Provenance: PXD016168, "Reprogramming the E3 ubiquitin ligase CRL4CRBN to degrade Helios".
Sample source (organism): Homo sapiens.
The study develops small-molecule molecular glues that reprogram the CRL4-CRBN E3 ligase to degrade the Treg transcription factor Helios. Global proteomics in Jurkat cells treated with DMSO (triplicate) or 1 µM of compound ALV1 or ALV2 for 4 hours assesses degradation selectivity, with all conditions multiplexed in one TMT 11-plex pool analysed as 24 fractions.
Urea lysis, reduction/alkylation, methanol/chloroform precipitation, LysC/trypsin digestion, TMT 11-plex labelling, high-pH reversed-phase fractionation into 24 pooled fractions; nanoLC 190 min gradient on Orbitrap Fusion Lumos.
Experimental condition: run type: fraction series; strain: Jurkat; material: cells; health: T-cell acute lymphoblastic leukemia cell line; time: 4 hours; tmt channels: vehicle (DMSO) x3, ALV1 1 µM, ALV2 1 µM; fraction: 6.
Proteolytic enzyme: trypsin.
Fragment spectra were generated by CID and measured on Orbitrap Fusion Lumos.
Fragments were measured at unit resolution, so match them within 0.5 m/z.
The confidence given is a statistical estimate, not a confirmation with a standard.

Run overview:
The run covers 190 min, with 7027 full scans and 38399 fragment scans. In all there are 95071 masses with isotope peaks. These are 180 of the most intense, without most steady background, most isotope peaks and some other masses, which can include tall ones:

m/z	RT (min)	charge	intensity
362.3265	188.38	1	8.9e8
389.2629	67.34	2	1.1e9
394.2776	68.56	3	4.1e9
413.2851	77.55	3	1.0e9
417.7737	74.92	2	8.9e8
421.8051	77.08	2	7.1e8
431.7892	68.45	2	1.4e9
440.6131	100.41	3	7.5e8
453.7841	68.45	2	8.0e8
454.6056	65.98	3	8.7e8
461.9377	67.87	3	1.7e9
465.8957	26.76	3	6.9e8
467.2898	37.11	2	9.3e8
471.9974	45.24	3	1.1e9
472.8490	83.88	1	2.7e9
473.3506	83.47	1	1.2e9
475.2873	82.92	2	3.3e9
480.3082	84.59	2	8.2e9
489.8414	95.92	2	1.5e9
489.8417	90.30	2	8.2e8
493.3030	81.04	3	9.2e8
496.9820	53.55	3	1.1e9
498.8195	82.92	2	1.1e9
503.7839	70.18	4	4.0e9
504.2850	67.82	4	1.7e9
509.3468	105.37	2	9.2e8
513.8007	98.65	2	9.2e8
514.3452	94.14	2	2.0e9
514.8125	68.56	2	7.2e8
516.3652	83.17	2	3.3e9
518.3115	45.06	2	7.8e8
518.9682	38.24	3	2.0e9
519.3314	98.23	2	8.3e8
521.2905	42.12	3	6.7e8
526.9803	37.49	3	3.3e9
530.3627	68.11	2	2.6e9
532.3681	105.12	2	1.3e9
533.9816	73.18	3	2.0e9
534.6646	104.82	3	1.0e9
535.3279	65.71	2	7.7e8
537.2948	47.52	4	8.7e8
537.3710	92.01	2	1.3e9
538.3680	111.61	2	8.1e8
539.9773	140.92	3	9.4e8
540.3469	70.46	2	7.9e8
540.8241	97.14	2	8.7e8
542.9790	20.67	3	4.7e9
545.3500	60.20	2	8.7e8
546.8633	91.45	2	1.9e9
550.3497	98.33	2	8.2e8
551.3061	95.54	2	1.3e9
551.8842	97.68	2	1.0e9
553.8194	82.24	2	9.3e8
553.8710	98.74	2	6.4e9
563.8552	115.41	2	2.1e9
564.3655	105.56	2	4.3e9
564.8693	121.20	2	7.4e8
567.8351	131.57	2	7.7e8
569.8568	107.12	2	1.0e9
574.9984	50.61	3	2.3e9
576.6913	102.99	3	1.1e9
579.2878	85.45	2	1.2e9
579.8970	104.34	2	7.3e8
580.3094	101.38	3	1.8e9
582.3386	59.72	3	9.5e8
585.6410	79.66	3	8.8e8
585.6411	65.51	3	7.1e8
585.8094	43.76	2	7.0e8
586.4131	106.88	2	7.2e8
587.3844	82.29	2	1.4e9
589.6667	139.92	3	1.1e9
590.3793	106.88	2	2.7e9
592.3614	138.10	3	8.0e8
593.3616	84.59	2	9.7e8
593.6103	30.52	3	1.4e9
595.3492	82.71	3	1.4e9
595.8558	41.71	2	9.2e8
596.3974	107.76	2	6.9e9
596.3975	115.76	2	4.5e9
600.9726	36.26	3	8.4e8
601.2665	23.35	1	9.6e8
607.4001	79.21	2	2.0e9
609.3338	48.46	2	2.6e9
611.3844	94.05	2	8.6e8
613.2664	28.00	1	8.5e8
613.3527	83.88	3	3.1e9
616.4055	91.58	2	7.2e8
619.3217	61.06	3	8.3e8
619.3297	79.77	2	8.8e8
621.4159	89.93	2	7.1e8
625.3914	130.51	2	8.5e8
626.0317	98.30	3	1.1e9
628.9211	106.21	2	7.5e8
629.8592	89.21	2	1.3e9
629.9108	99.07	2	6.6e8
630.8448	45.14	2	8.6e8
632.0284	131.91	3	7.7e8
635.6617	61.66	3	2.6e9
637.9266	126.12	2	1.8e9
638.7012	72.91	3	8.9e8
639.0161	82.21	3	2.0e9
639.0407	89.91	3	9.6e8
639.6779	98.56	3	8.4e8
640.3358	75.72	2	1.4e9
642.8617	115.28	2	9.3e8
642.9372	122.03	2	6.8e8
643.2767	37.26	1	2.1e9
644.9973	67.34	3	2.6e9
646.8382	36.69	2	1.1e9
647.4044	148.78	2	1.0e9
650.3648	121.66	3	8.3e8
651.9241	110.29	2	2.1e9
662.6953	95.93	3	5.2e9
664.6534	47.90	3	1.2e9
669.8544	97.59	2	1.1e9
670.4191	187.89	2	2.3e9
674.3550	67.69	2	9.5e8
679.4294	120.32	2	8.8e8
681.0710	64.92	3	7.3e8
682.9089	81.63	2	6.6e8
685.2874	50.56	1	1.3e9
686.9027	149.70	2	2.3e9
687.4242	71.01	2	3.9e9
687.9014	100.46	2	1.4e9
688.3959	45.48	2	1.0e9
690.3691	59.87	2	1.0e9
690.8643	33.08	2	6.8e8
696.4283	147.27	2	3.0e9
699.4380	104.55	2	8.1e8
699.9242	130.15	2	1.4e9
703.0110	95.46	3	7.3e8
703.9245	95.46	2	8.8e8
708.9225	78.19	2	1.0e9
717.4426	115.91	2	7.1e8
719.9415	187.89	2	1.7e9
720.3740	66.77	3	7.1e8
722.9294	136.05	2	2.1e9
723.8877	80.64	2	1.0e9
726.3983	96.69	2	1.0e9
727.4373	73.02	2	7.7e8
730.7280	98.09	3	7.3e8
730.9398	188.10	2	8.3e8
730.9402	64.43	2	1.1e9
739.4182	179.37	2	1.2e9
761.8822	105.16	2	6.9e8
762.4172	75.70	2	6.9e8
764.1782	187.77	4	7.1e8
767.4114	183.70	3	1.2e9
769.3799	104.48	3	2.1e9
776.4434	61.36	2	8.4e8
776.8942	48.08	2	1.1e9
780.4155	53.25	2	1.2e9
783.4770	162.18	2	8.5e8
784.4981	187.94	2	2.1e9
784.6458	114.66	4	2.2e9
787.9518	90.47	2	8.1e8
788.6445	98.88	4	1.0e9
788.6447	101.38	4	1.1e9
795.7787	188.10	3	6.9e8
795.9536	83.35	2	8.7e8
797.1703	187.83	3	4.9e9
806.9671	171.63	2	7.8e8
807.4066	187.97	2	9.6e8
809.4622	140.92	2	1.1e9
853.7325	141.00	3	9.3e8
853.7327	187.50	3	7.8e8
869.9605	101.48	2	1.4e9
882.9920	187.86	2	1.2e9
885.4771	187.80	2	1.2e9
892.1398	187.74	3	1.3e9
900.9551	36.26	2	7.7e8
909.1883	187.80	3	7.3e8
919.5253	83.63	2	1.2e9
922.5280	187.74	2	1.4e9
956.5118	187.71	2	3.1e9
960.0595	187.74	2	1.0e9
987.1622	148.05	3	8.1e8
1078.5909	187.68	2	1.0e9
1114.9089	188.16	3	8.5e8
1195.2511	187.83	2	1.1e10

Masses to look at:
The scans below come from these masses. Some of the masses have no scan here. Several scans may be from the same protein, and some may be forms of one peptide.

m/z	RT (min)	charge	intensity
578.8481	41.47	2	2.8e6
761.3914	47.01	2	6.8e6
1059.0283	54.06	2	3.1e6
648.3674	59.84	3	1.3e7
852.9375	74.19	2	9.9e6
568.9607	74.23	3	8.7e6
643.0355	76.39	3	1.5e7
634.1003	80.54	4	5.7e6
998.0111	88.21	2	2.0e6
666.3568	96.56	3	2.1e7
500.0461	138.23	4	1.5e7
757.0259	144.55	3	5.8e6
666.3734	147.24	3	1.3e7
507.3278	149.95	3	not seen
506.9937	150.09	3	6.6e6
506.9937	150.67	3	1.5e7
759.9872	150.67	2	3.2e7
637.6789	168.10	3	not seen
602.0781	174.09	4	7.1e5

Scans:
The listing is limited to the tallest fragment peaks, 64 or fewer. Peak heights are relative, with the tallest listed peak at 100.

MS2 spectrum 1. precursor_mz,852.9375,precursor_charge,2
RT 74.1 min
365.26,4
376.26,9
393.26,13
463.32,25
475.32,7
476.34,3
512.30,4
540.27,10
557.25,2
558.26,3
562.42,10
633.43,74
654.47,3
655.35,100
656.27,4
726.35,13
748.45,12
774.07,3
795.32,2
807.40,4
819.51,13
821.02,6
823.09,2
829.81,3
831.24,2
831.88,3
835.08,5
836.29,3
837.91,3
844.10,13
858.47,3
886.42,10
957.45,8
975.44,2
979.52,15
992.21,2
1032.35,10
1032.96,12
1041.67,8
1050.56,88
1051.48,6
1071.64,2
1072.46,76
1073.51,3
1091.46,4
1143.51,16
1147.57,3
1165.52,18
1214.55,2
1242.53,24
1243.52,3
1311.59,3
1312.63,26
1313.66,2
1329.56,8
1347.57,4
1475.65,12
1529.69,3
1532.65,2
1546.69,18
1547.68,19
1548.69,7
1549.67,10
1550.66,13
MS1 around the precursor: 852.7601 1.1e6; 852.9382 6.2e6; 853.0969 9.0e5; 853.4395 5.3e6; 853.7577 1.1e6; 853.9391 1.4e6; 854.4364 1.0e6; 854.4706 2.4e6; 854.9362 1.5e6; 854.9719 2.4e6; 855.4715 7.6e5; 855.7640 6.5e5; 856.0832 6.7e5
Possible sequences:
* (+229.16)-YFDAC(+57.02)ADAVSK(+229.16), probability 99%
Fragment ions:
655.35  b3
1050.56  y8
1072.46  b7
633.43  y4
1312.63  y10
463.32  y2
1242.53  b9
1165.52  y9
1143.51  b8
979.52  y7
726.35  b4
819.51  y6
393.26  b1
844.10  precursor-H2O 2+
748.45  y5
886.42  b5
540.27  b2
562.42  y3
376.26  y1
1329.56  b10
957.45  b6
1051.48  y8 isotope
512.30  a2
365.26  a1
656.27  b3 isotope
1311.59  b10-H2O
1073.51  b7 isotope
1147.57  y9-H2O
1243.52  b9 isotope
858.47  a5
1313.66  y10 isotope
1214.55  a9

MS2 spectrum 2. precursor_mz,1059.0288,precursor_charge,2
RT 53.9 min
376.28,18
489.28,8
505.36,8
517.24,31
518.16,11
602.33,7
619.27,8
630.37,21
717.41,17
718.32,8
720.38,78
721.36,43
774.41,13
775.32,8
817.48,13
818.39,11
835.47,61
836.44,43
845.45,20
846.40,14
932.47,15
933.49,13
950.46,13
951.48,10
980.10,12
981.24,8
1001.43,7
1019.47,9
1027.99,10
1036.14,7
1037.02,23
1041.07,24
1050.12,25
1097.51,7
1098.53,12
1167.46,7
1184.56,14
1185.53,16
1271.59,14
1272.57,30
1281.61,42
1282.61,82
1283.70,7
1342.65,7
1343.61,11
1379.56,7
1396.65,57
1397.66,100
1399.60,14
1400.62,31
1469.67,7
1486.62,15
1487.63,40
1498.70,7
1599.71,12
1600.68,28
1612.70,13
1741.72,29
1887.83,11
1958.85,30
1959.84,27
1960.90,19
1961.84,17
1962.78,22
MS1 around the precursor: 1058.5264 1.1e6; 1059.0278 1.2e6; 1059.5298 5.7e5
Possible sequences:
* (+229.16)-GTELSGASSFDDTNEK(+229.16) picked at isotope +1, probability 99%
Fragment ions:
720.38  y4
835.47  y5
1396.65  b12
721.36  y4 isotope
1281.61  b11
517.24  b3
630.37  b4
845.45  b7
376.28  y1
717.41  b5
932.47  b8
1486.62  y12
1184.56  y8
1399.60  y11
846.40  b7 isotope
1271.59  y9
774.41  b6
950.46  y6
817.48  a7
1599.71  y13
518.16  b3 isotope
951.48  y6 isotope
1019.47  b9
489.28  a3
505.36  y2
718.32  b5 isotope
619.27  y3
775.32  b6 isotope
1379.56  b12-NH3
1097.51  y7
1001.43  b9-H2O
1167.46  y8-NH3
1342.65  y10

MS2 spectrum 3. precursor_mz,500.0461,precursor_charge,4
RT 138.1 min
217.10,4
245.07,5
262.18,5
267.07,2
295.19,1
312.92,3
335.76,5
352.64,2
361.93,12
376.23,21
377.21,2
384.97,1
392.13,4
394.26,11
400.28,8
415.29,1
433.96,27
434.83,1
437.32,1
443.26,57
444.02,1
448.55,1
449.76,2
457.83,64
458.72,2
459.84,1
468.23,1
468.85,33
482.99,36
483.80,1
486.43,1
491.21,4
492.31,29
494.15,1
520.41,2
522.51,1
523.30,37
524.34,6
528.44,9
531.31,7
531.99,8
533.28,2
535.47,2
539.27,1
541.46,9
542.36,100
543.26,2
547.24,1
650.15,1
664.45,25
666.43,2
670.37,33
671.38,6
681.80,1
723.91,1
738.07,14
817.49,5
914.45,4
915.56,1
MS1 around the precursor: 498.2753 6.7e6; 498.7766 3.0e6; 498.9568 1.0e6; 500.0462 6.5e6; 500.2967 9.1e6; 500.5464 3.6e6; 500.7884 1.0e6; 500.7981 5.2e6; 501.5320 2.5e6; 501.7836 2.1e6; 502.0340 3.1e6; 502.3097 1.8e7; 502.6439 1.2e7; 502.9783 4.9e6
Possible sequences:
* (+229.16)-K(+229.16)PDHFPFFFK(+229.16), probability 99%
Fragment ions:
542.36  b5 2+
457.83  y5 2+
443.26  b7 3+
523.30  y2
670.37  y3
468.85  b4 2+
492.31  b8 3+
664.45  b7 2+
376.23  y1
738.07  b8 2+
361.93  b5 3+
394.26  b6 3+
541.46  b9 3+
400.28  b3 2+ or y7 3+
531.31  y6 2+
524.34  y2 isotope
671.38  y3 isotope
817.49  y4
335.76  y3 2+
262.18  y2 2+
914.45  y5
377.21  y1 isotope
915.56  y5 isotope

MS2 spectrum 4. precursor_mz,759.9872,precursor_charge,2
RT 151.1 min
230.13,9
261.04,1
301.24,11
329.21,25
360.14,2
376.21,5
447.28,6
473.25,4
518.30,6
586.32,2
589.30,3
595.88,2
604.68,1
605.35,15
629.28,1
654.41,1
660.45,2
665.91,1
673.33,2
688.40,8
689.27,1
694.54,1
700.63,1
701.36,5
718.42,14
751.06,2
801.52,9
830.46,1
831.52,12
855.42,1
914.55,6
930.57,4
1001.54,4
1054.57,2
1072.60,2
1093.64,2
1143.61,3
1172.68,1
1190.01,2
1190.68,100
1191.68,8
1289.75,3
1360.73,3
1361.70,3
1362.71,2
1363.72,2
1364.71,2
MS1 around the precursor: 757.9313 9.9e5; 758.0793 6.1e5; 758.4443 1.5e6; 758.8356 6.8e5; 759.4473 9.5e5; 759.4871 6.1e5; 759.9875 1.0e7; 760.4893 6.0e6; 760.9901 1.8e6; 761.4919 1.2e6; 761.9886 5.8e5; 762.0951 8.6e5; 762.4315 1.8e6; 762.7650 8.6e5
Possible sequences:
* (+229.16)-VPYVIISAAK(+229.16), probability 99%
Fragment ions:
1190.68  y9
329.21  b1
605.35  y4
718.42  y5
831.52  y6
301.24  a1
801.52  b5
688.40  b4
1191.68  y9 isotope
447.28  y2
914.55  b6
518.30  y3
376.21  y1
701.36  y5-NH3
930.57  y7
1001.54  b7
1143.61  b9
589.30  b3
1054.57  b8-H2O
1072.60  b8
689.27  b4 isotope
1172.68  y9-H2O

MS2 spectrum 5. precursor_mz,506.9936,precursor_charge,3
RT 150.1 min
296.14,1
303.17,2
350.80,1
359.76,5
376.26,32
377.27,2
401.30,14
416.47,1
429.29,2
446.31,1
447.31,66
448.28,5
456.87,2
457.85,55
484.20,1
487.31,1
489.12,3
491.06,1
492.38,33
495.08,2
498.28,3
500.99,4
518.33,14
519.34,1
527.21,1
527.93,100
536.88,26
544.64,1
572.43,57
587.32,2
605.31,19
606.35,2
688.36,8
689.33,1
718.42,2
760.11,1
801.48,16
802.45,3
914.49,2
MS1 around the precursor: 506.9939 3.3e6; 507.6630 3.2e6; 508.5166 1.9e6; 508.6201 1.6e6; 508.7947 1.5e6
Same neutral mass as scan 4, in a different charge state. Recurring here: scan 4's b4, b5, y1, y2, y3, y4 and y5.
Possible sequences:
* (+229.16)-VPYVIISAAK(+229.16), probability 99%
Fragment ions:
527.93  b8-H2O 2+
447.31  y2
572.43  b9 2+
457.85  b6 2+
492.38  b7-H2O 2+
376.26  y1
536.88  b8 2+
605.31  y4
801.48  b5
401.30  b5 2+
518.33  y3
688.36  b4
359.76  y5 2+
448.28  y2 isotope
500.99  precursor-H2O 3+
802.45  b5 isotope
377.27  y1 isotope
606.35  y4 isotope
718.42  y5
519.34  y3 isotope
689.33  b4 isotope

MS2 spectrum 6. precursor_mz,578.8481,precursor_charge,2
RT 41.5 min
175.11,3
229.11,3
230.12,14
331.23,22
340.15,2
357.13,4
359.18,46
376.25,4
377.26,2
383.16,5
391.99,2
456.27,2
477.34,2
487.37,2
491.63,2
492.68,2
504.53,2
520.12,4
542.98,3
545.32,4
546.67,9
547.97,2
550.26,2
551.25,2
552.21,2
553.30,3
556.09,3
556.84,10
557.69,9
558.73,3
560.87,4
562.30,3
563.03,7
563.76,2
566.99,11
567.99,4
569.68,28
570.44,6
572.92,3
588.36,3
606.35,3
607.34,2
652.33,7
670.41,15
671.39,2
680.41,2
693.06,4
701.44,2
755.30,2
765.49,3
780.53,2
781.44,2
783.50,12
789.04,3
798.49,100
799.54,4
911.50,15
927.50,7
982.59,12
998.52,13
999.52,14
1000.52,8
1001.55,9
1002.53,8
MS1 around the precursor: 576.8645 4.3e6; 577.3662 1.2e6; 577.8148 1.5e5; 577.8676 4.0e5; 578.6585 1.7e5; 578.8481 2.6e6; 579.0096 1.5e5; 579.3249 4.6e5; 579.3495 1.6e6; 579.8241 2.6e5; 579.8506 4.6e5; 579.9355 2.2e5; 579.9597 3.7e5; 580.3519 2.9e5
Possible sequences:
* (+229.16)-EPLTLQAR, probability 99%
Fragment ions:
798.49  y7
359.18  b1
569.68  precursor-H2O 2+
331.23  a1
670.41  b4
911.50  b6
783.50  b5
982.59  b7
652.33  b4-H2O
357.13  y3-NH3
799.54  y7 isotope
175.11  y1
588.36  y5
765.49  b5-H2O
229.11  y2-NH3
487.37  y4
781.44  y7-NH3
456.27  b2
671.39  b4 isotope
780.53  y7-H2O

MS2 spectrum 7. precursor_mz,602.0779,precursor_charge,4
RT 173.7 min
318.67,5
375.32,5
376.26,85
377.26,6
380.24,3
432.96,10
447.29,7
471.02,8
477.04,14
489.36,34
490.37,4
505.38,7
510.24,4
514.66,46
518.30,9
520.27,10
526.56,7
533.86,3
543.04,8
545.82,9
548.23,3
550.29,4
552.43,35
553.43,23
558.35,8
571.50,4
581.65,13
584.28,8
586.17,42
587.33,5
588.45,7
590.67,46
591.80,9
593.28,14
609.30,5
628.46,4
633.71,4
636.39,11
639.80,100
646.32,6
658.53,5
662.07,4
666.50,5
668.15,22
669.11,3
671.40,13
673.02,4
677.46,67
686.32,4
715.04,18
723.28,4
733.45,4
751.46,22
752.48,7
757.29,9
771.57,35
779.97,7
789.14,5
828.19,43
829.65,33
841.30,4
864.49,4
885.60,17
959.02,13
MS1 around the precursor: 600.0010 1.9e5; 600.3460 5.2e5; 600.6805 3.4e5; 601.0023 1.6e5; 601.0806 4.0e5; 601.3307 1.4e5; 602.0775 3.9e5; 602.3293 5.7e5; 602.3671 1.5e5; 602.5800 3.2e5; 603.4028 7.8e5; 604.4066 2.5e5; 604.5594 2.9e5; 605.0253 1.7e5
Possible sequences:
* (+229.16)-REEDGHLFSQLLDM(+15.99)LK(+229.16), probability 99%
Fragment ions:
639.80  b14 3+
376.26  y1
677.46  b15 3+
514.66  b11 3+
590.67  b13 3+
828.19  b12 2+
771.57  b11 2+
552.43  b12 3+
489.36  y2
751.46  y4
715.04  b10 2+
885.60  b13 2+
477.04  b10 3+ or b6 2+
959.02  b14 2+
636.39  y3
432.96  y5 2+
752.48  y4 isotope
377.26  y1 isotope
864.49  y5
490.37  y2 isotope
733.45  y4-H2O

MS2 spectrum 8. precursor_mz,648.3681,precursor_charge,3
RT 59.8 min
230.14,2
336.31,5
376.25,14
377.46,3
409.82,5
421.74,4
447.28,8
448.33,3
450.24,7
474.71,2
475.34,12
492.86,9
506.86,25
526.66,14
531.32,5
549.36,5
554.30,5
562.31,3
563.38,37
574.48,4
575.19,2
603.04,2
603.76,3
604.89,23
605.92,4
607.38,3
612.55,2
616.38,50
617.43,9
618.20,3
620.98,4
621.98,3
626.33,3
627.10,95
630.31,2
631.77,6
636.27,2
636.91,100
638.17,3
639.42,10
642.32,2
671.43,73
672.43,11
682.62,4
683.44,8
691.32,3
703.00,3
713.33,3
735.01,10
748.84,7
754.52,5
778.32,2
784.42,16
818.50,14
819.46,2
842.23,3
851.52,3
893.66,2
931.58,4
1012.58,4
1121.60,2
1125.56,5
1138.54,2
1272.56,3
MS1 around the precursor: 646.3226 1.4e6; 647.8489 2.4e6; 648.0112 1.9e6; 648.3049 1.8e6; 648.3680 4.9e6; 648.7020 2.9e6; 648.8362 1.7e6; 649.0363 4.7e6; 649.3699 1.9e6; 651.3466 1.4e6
Possible sequences:
* (+229.16)-QAM(+15.99)HEGLLM(+15.99)PVVK(+229.16), probability 99%
Fragment ions:
636.91  b9 2+
671.43  y4
563.38  b8 2+
506.86  b7 2+
784.42  b12 2+ or y12-H2O 2+
376.25  y1
818.50  y5
475.34  y2
672.43  y4 isotope
735.01  b11 2+
450.24  b6 2+
1125.56  b8
336.31  y4 2+
409.82  y5 2+
931.58  y6
1012.58  b7
574.48  y3
421.74  b5 2+
713.33  b4
1272.56  b9
819.46  y5 isotope

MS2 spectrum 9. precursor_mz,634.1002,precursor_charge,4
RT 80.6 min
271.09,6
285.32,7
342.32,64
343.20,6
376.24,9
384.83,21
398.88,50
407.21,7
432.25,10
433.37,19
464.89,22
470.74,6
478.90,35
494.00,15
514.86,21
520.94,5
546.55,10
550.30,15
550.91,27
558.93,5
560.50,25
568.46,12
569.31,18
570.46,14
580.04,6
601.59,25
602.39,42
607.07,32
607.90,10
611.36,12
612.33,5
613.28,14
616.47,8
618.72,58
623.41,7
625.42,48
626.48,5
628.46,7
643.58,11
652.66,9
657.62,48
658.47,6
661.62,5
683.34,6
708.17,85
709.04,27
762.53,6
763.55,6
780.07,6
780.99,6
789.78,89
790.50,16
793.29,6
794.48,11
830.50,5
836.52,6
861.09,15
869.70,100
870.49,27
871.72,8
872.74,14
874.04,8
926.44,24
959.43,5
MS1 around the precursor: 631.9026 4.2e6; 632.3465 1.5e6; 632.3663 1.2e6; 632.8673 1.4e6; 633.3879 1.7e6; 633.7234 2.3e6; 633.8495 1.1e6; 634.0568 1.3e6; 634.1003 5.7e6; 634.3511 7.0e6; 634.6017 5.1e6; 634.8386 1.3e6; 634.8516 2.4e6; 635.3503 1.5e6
Possible sequences:
* (+229.16)-MAHNLC(+57.02)YTTLLRPGTAQK(+229.16), probability 99%
Fragment ions:
869.70  y13 2+
789.78  y12 2+
708.17  y11 2+
342.32  b4 2+
398.88  b5 2+
657.62  y10 2+
478.90  b6 2+
607.07  y9 2+
560.50  b7 2+
926.44  y14 2+
569.31  b3
550.30  y8 2+
494.00  y7 2+
432.25  b2
376.24  y1
285.32  b3 2+
683.34  b4
830.50  y6

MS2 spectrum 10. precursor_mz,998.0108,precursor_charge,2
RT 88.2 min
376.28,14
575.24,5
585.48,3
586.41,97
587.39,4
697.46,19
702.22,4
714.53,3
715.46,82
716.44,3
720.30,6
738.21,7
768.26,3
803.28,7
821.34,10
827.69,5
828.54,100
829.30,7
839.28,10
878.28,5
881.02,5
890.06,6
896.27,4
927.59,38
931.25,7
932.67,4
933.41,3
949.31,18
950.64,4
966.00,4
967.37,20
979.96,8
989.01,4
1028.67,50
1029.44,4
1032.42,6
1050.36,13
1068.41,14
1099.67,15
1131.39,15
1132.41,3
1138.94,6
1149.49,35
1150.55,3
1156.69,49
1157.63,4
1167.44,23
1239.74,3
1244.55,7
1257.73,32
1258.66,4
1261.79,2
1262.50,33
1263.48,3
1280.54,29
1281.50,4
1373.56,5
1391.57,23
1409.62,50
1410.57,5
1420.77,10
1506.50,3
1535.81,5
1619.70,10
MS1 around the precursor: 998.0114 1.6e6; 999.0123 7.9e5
Possible sequences:
* SEGGEDYTGATVIEPLK(+229.16), probability 99%
Fragment ions:
828.54  y5
586.41  y3
715.46  y4
1409.62  b14
1028.67  y7
1156.69  y9
927.59  y6
1149.49  b12-H2O
1262.50  b13-H2O
1257.73  y10
1280.54  b13
1167.44  b12
1391.57  b14-H2O
967.37  b10
697.46  y4-H2O
949.31  b10-H2O
1099.67  y8
376.28  y1
1068.41  b11
1050.36  b11-H2O
1619.70  b16
821.34  b8-H2O
1420.77  y11
839.28  b8
738.21  b7
890.06  y15 2+
720.30  b7-H2O
575.24  b6
1410.57  b14 isotope
1535.81  y12
878.28  b9-H2O
896.27  b9
989.01  precursor-H2O 2+
1258.66  y10 isotope
587.39  y3 isotope
1281.50  b13 isotope
1157.63  y9 isotope
1263.48  b13-H2O isotope
1239.74  y10-H2O
716.44  y4 isotope
1150.55  b12-H2O isotope
1506.50  b15

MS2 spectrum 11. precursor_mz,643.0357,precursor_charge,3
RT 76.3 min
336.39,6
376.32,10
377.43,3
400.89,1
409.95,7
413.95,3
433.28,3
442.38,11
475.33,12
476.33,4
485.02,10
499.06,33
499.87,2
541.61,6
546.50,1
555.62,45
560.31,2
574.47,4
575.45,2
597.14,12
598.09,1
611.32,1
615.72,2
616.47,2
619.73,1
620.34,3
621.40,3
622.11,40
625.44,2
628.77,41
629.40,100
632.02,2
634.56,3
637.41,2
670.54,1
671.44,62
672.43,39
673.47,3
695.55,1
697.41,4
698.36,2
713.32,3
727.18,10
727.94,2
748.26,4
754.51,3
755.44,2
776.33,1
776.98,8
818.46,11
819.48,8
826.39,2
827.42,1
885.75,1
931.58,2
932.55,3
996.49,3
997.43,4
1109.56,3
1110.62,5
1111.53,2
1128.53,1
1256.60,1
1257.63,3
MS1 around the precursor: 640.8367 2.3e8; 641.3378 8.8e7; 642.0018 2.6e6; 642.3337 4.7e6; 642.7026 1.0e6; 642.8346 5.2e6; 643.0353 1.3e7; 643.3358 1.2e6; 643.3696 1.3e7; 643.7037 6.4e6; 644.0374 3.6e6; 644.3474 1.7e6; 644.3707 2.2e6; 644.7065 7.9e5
Against scan 8, the neutral mass is about 16.00 Da lighter. The peaks in common include scan 8's y1, y2, y3, y4, y4 2+, y5, y5 2+ and y6. Shifted by that mass, divided by the ion's charge: that scan's b4 to 697.41, b6 2+ to 442.38, b7 to 996.49, b7 2+ to 499.06, b8 to 1109.56.
Possible sequences:
* (+229.16)-QAMHEGLLM(+15.99)PVVK(+229.16), probability 99%
Fragment ions:
671.44  y4
555.62  b8 2+
628.77  b9 2+
499.06  b7 2+
475.33  y2
442.38  b6 2+
818.46  y5
376.32  y1
727.18  b11 2+
409.95  y5 2+
336.39  y4 2+
476.33  y2 isotope
697.41  b4
574.47  y3
1109.56  b8
377.43  y1 isotope
433.28  b6-H2O 2+
996.49  b7
560.31  b3
931.58  y6
698.36  b4 isotope
826.39  b5
575.45  y3 isotope
1256.60  b9

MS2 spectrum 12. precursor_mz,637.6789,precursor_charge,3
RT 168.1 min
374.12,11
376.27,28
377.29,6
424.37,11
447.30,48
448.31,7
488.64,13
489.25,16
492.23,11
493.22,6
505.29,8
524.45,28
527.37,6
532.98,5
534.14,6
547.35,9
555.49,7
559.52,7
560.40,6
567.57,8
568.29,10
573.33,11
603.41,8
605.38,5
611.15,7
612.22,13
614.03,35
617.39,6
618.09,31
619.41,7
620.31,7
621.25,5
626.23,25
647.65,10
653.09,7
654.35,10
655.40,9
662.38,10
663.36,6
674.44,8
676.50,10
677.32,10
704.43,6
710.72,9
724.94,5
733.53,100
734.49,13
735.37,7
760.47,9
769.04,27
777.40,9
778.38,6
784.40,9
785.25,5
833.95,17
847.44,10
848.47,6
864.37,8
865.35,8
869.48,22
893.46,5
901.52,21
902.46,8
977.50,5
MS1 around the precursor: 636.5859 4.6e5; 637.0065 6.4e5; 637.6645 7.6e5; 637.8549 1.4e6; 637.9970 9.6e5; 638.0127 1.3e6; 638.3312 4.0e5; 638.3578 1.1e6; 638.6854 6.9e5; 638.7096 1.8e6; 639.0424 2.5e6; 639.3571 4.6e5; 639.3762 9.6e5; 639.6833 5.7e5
Possible sequences:
* RIYTIMSAEEVANGK(+229.16), probability 99%
Fragment ions:
618.09  y4
376.27  y1
488.64  y7 2+
847.44  b7-H2O
760.47  b6-H2O
547.35  y3
377.29  y1 isotope

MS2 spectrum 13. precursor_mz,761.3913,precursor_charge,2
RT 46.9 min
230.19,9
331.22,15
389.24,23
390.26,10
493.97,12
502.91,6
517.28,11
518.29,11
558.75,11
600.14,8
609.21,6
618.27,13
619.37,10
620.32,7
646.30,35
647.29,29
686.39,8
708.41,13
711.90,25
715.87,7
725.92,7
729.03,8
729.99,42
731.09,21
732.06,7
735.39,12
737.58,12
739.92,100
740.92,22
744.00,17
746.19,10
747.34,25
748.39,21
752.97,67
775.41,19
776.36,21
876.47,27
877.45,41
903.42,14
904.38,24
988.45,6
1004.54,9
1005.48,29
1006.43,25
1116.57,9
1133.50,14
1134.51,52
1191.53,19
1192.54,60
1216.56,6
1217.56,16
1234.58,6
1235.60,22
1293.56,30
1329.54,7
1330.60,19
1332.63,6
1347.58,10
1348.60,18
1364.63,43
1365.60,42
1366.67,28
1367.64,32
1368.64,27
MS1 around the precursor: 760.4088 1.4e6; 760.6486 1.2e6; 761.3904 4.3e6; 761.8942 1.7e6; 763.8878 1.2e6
Possible sequences:
* (+229.16)-TWEEQTETLR, probability 99%
Fragment ions:
646.30  b3
1005.48  y8
876.47  y7
747.34  y6
389.24  y3
775.41  b4
1191.53  y9
1330.60  b9-NH3
1217.56  b8-NH3
331.22  b1
1133.50  b7
903.42  b5
618.27  a3
517.28  b2
518.29  y4
1347.58  b9
619.37  y5
1116.57  b7-NH3
1004.54  b6
1329.54  b9-H2O
1216.56  b8-H2O
1234.58  b8
988.45  y8-NH3

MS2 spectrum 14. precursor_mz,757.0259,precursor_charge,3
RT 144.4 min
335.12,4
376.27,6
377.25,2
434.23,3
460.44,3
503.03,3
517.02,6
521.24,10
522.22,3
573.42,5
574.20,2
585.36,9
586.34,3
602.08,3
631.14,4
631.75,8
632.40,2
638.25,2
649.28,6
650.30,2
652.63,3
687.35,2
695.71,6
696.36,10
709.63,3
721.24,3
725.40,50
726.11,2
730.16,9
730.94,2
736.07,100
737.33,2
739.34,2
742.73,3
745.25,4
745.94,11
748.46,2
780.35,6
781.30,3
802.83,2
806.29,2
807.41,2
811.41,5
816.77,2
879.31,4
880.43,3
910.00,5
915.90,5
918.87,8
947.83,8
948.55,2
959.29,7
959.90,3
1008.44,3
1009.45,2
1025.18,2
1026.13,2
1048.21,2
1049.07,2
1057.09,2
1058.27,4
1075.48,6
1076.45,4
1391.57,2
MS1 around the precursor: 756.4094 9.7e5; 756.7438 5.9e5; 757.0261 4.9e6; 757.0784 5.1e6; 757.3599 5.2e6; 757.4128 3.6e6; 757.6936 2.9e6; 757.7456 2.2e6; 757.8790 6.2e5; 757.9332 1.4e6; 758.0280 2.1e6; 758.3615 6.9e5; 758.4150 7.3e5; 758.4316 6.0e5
Possible sequences:
* (+229.16)-ELISC(+57.02)DQWEVMQSVC(+57.02)R, probability 90%
Fragment ions:
736.07  b10-H2O 2+
521.24  y4
585.36  b3
918.87  b13 2+
649.28  y5
780.35  y6
1075.48  b7
879.31  y7
1076.45  b7 isotope
335.12  y2
781.30  y6 isotope
586.34  b3 isotope
522.22  y4 isotope
434.23  y3
1008.44  y8
650.30  y5 isotope
1009.45  y8 isotope

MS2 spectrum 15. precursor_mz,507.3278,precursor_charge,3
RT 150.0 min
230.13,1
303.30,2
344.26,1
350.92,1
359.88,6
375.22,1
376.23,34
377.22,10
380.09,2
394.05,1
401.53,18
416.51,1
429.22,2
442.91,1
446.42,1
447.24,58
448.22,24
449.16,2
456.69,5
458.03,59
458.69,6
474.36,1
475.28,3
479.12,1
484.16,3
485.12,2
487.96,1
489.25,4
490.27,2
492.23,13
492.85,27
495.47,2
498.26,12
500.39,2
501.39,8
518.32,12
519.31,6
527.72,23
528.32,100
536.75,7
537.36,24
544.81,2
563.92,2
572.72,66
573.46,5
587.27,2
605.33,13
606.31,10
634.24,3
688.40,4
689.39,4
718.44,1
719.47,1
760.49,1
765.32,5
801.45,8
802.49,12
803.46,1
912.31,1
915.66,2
Possible sequences:
* (+229.16)-VPYVIISAAK(+229.16) picked at isotope +1, probability 98%
Fragment ions:
528.32  b8-H2O 2+
572.72  b9 2+
458.03  b6 2+
447.24  y2
376.23  y1
448.22  y2 isotope
401.53  b5 2+
605.33  y4
492.23  b7-H2O 2+
518.32  y3
377.22  y1 isotope
801.45  b5
536.75  b8 2+
359.88  y5 2+
688.40  b4
303.30  y4 2+
718.44  y5

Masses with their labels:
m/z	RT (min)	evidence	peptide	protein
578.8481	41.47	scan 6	(+229.16)-EPLTLQAR	ULBP1 (or a close relative)
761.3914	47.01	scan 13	(+229.16)-TWEEQTETLR	ULBP1
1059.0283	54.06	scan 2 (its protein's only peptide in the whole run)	(+229.16)-GTELSGASSFDDTNEK(+229.16) picked at isotope +1	ZBED4 (rests on one peptide)
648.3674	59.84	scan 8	(+229.16)-QAM(+15.99)HEGLLM(+15.99)PVVK(+229.16)	POLD1
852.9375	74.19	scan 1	(+229.16)-YFDAC(+57.02)ADAVSK(+229.16)	CERT1
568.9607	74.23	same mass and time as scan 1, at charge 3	(+229.16)-YFDAC(+57.02)ADAVSK(+229.16)	CERT1
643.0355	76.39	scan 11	(+229.16)-QAMHEGLLM(+15.99)PVVK(+229.16)	POLD1
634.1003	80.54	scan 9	(+229.16)-MAHNLC(+57.02)YTTLLRPGTAQK(+229.16)	POLD1
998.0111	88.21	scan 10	SEGGEDYTGATVIEPLK(+229.16)	POLD1
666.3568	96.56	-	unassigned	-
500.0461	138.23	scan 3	(+229.16)-K(+229.16)PDHFPFFFK(+229.16)	AQR
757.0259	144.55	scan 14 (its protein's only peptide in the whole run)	(+229.16)-ELISC(+57.02)DQWEVMQSVC(+57.02)R	ZBED4 (rests on one peptide)
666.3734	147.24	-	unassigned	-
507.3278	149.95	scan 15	(+229.16)-VPYVIISAAK(+229.16) picked at isotope +1	POLD1
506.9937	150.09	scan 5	(+229.16)-VPYVIISAAK(+229.16)	POLD1
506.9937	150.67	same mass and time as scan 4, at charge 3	(+229.16)-VPYVIISAAK(+229.16)	POLD1
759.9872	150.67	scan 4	(+229.16)-VPYVIISAAK(+229.16)	POLD1
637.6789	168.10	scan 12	RIYTIMSAEEVANGK(+229.16)	CNOT6L
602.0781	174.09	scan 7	(+229.16)-REEDGHLFSQLLDM(+15.99)LK(+229.16)	AQR

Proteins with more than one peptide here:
- Scans 2 and 14: 2 peptides of Zinc finger BED domain-containing protein 4 (ZBED4, O75132). These scans cover residues 632-647 and 920-935 of its 1171 residues.
- Scans 3 and 7: 2 peptides of RNA helicase aquarius (AQR, O60306). These scans cover residues 115-124 and 291-306 of its 1485 residues.
- Scans 4, 5, 8, 9, 10, 11 and 15: 4 peptides of DNA polymerase delta catalytic subunit (POLD1, P28340). These scans cover residues 562-591, 612-629 and 922-931 of its 1107 residues.
- Scans 6 and 13: 2 peptides of UL16-binding protein 1 (ULBP1, Q9BZM6). These scans cover residues 86-95 and 117-124 of its 244 residues. 1 of the peptides could also come from a close relative.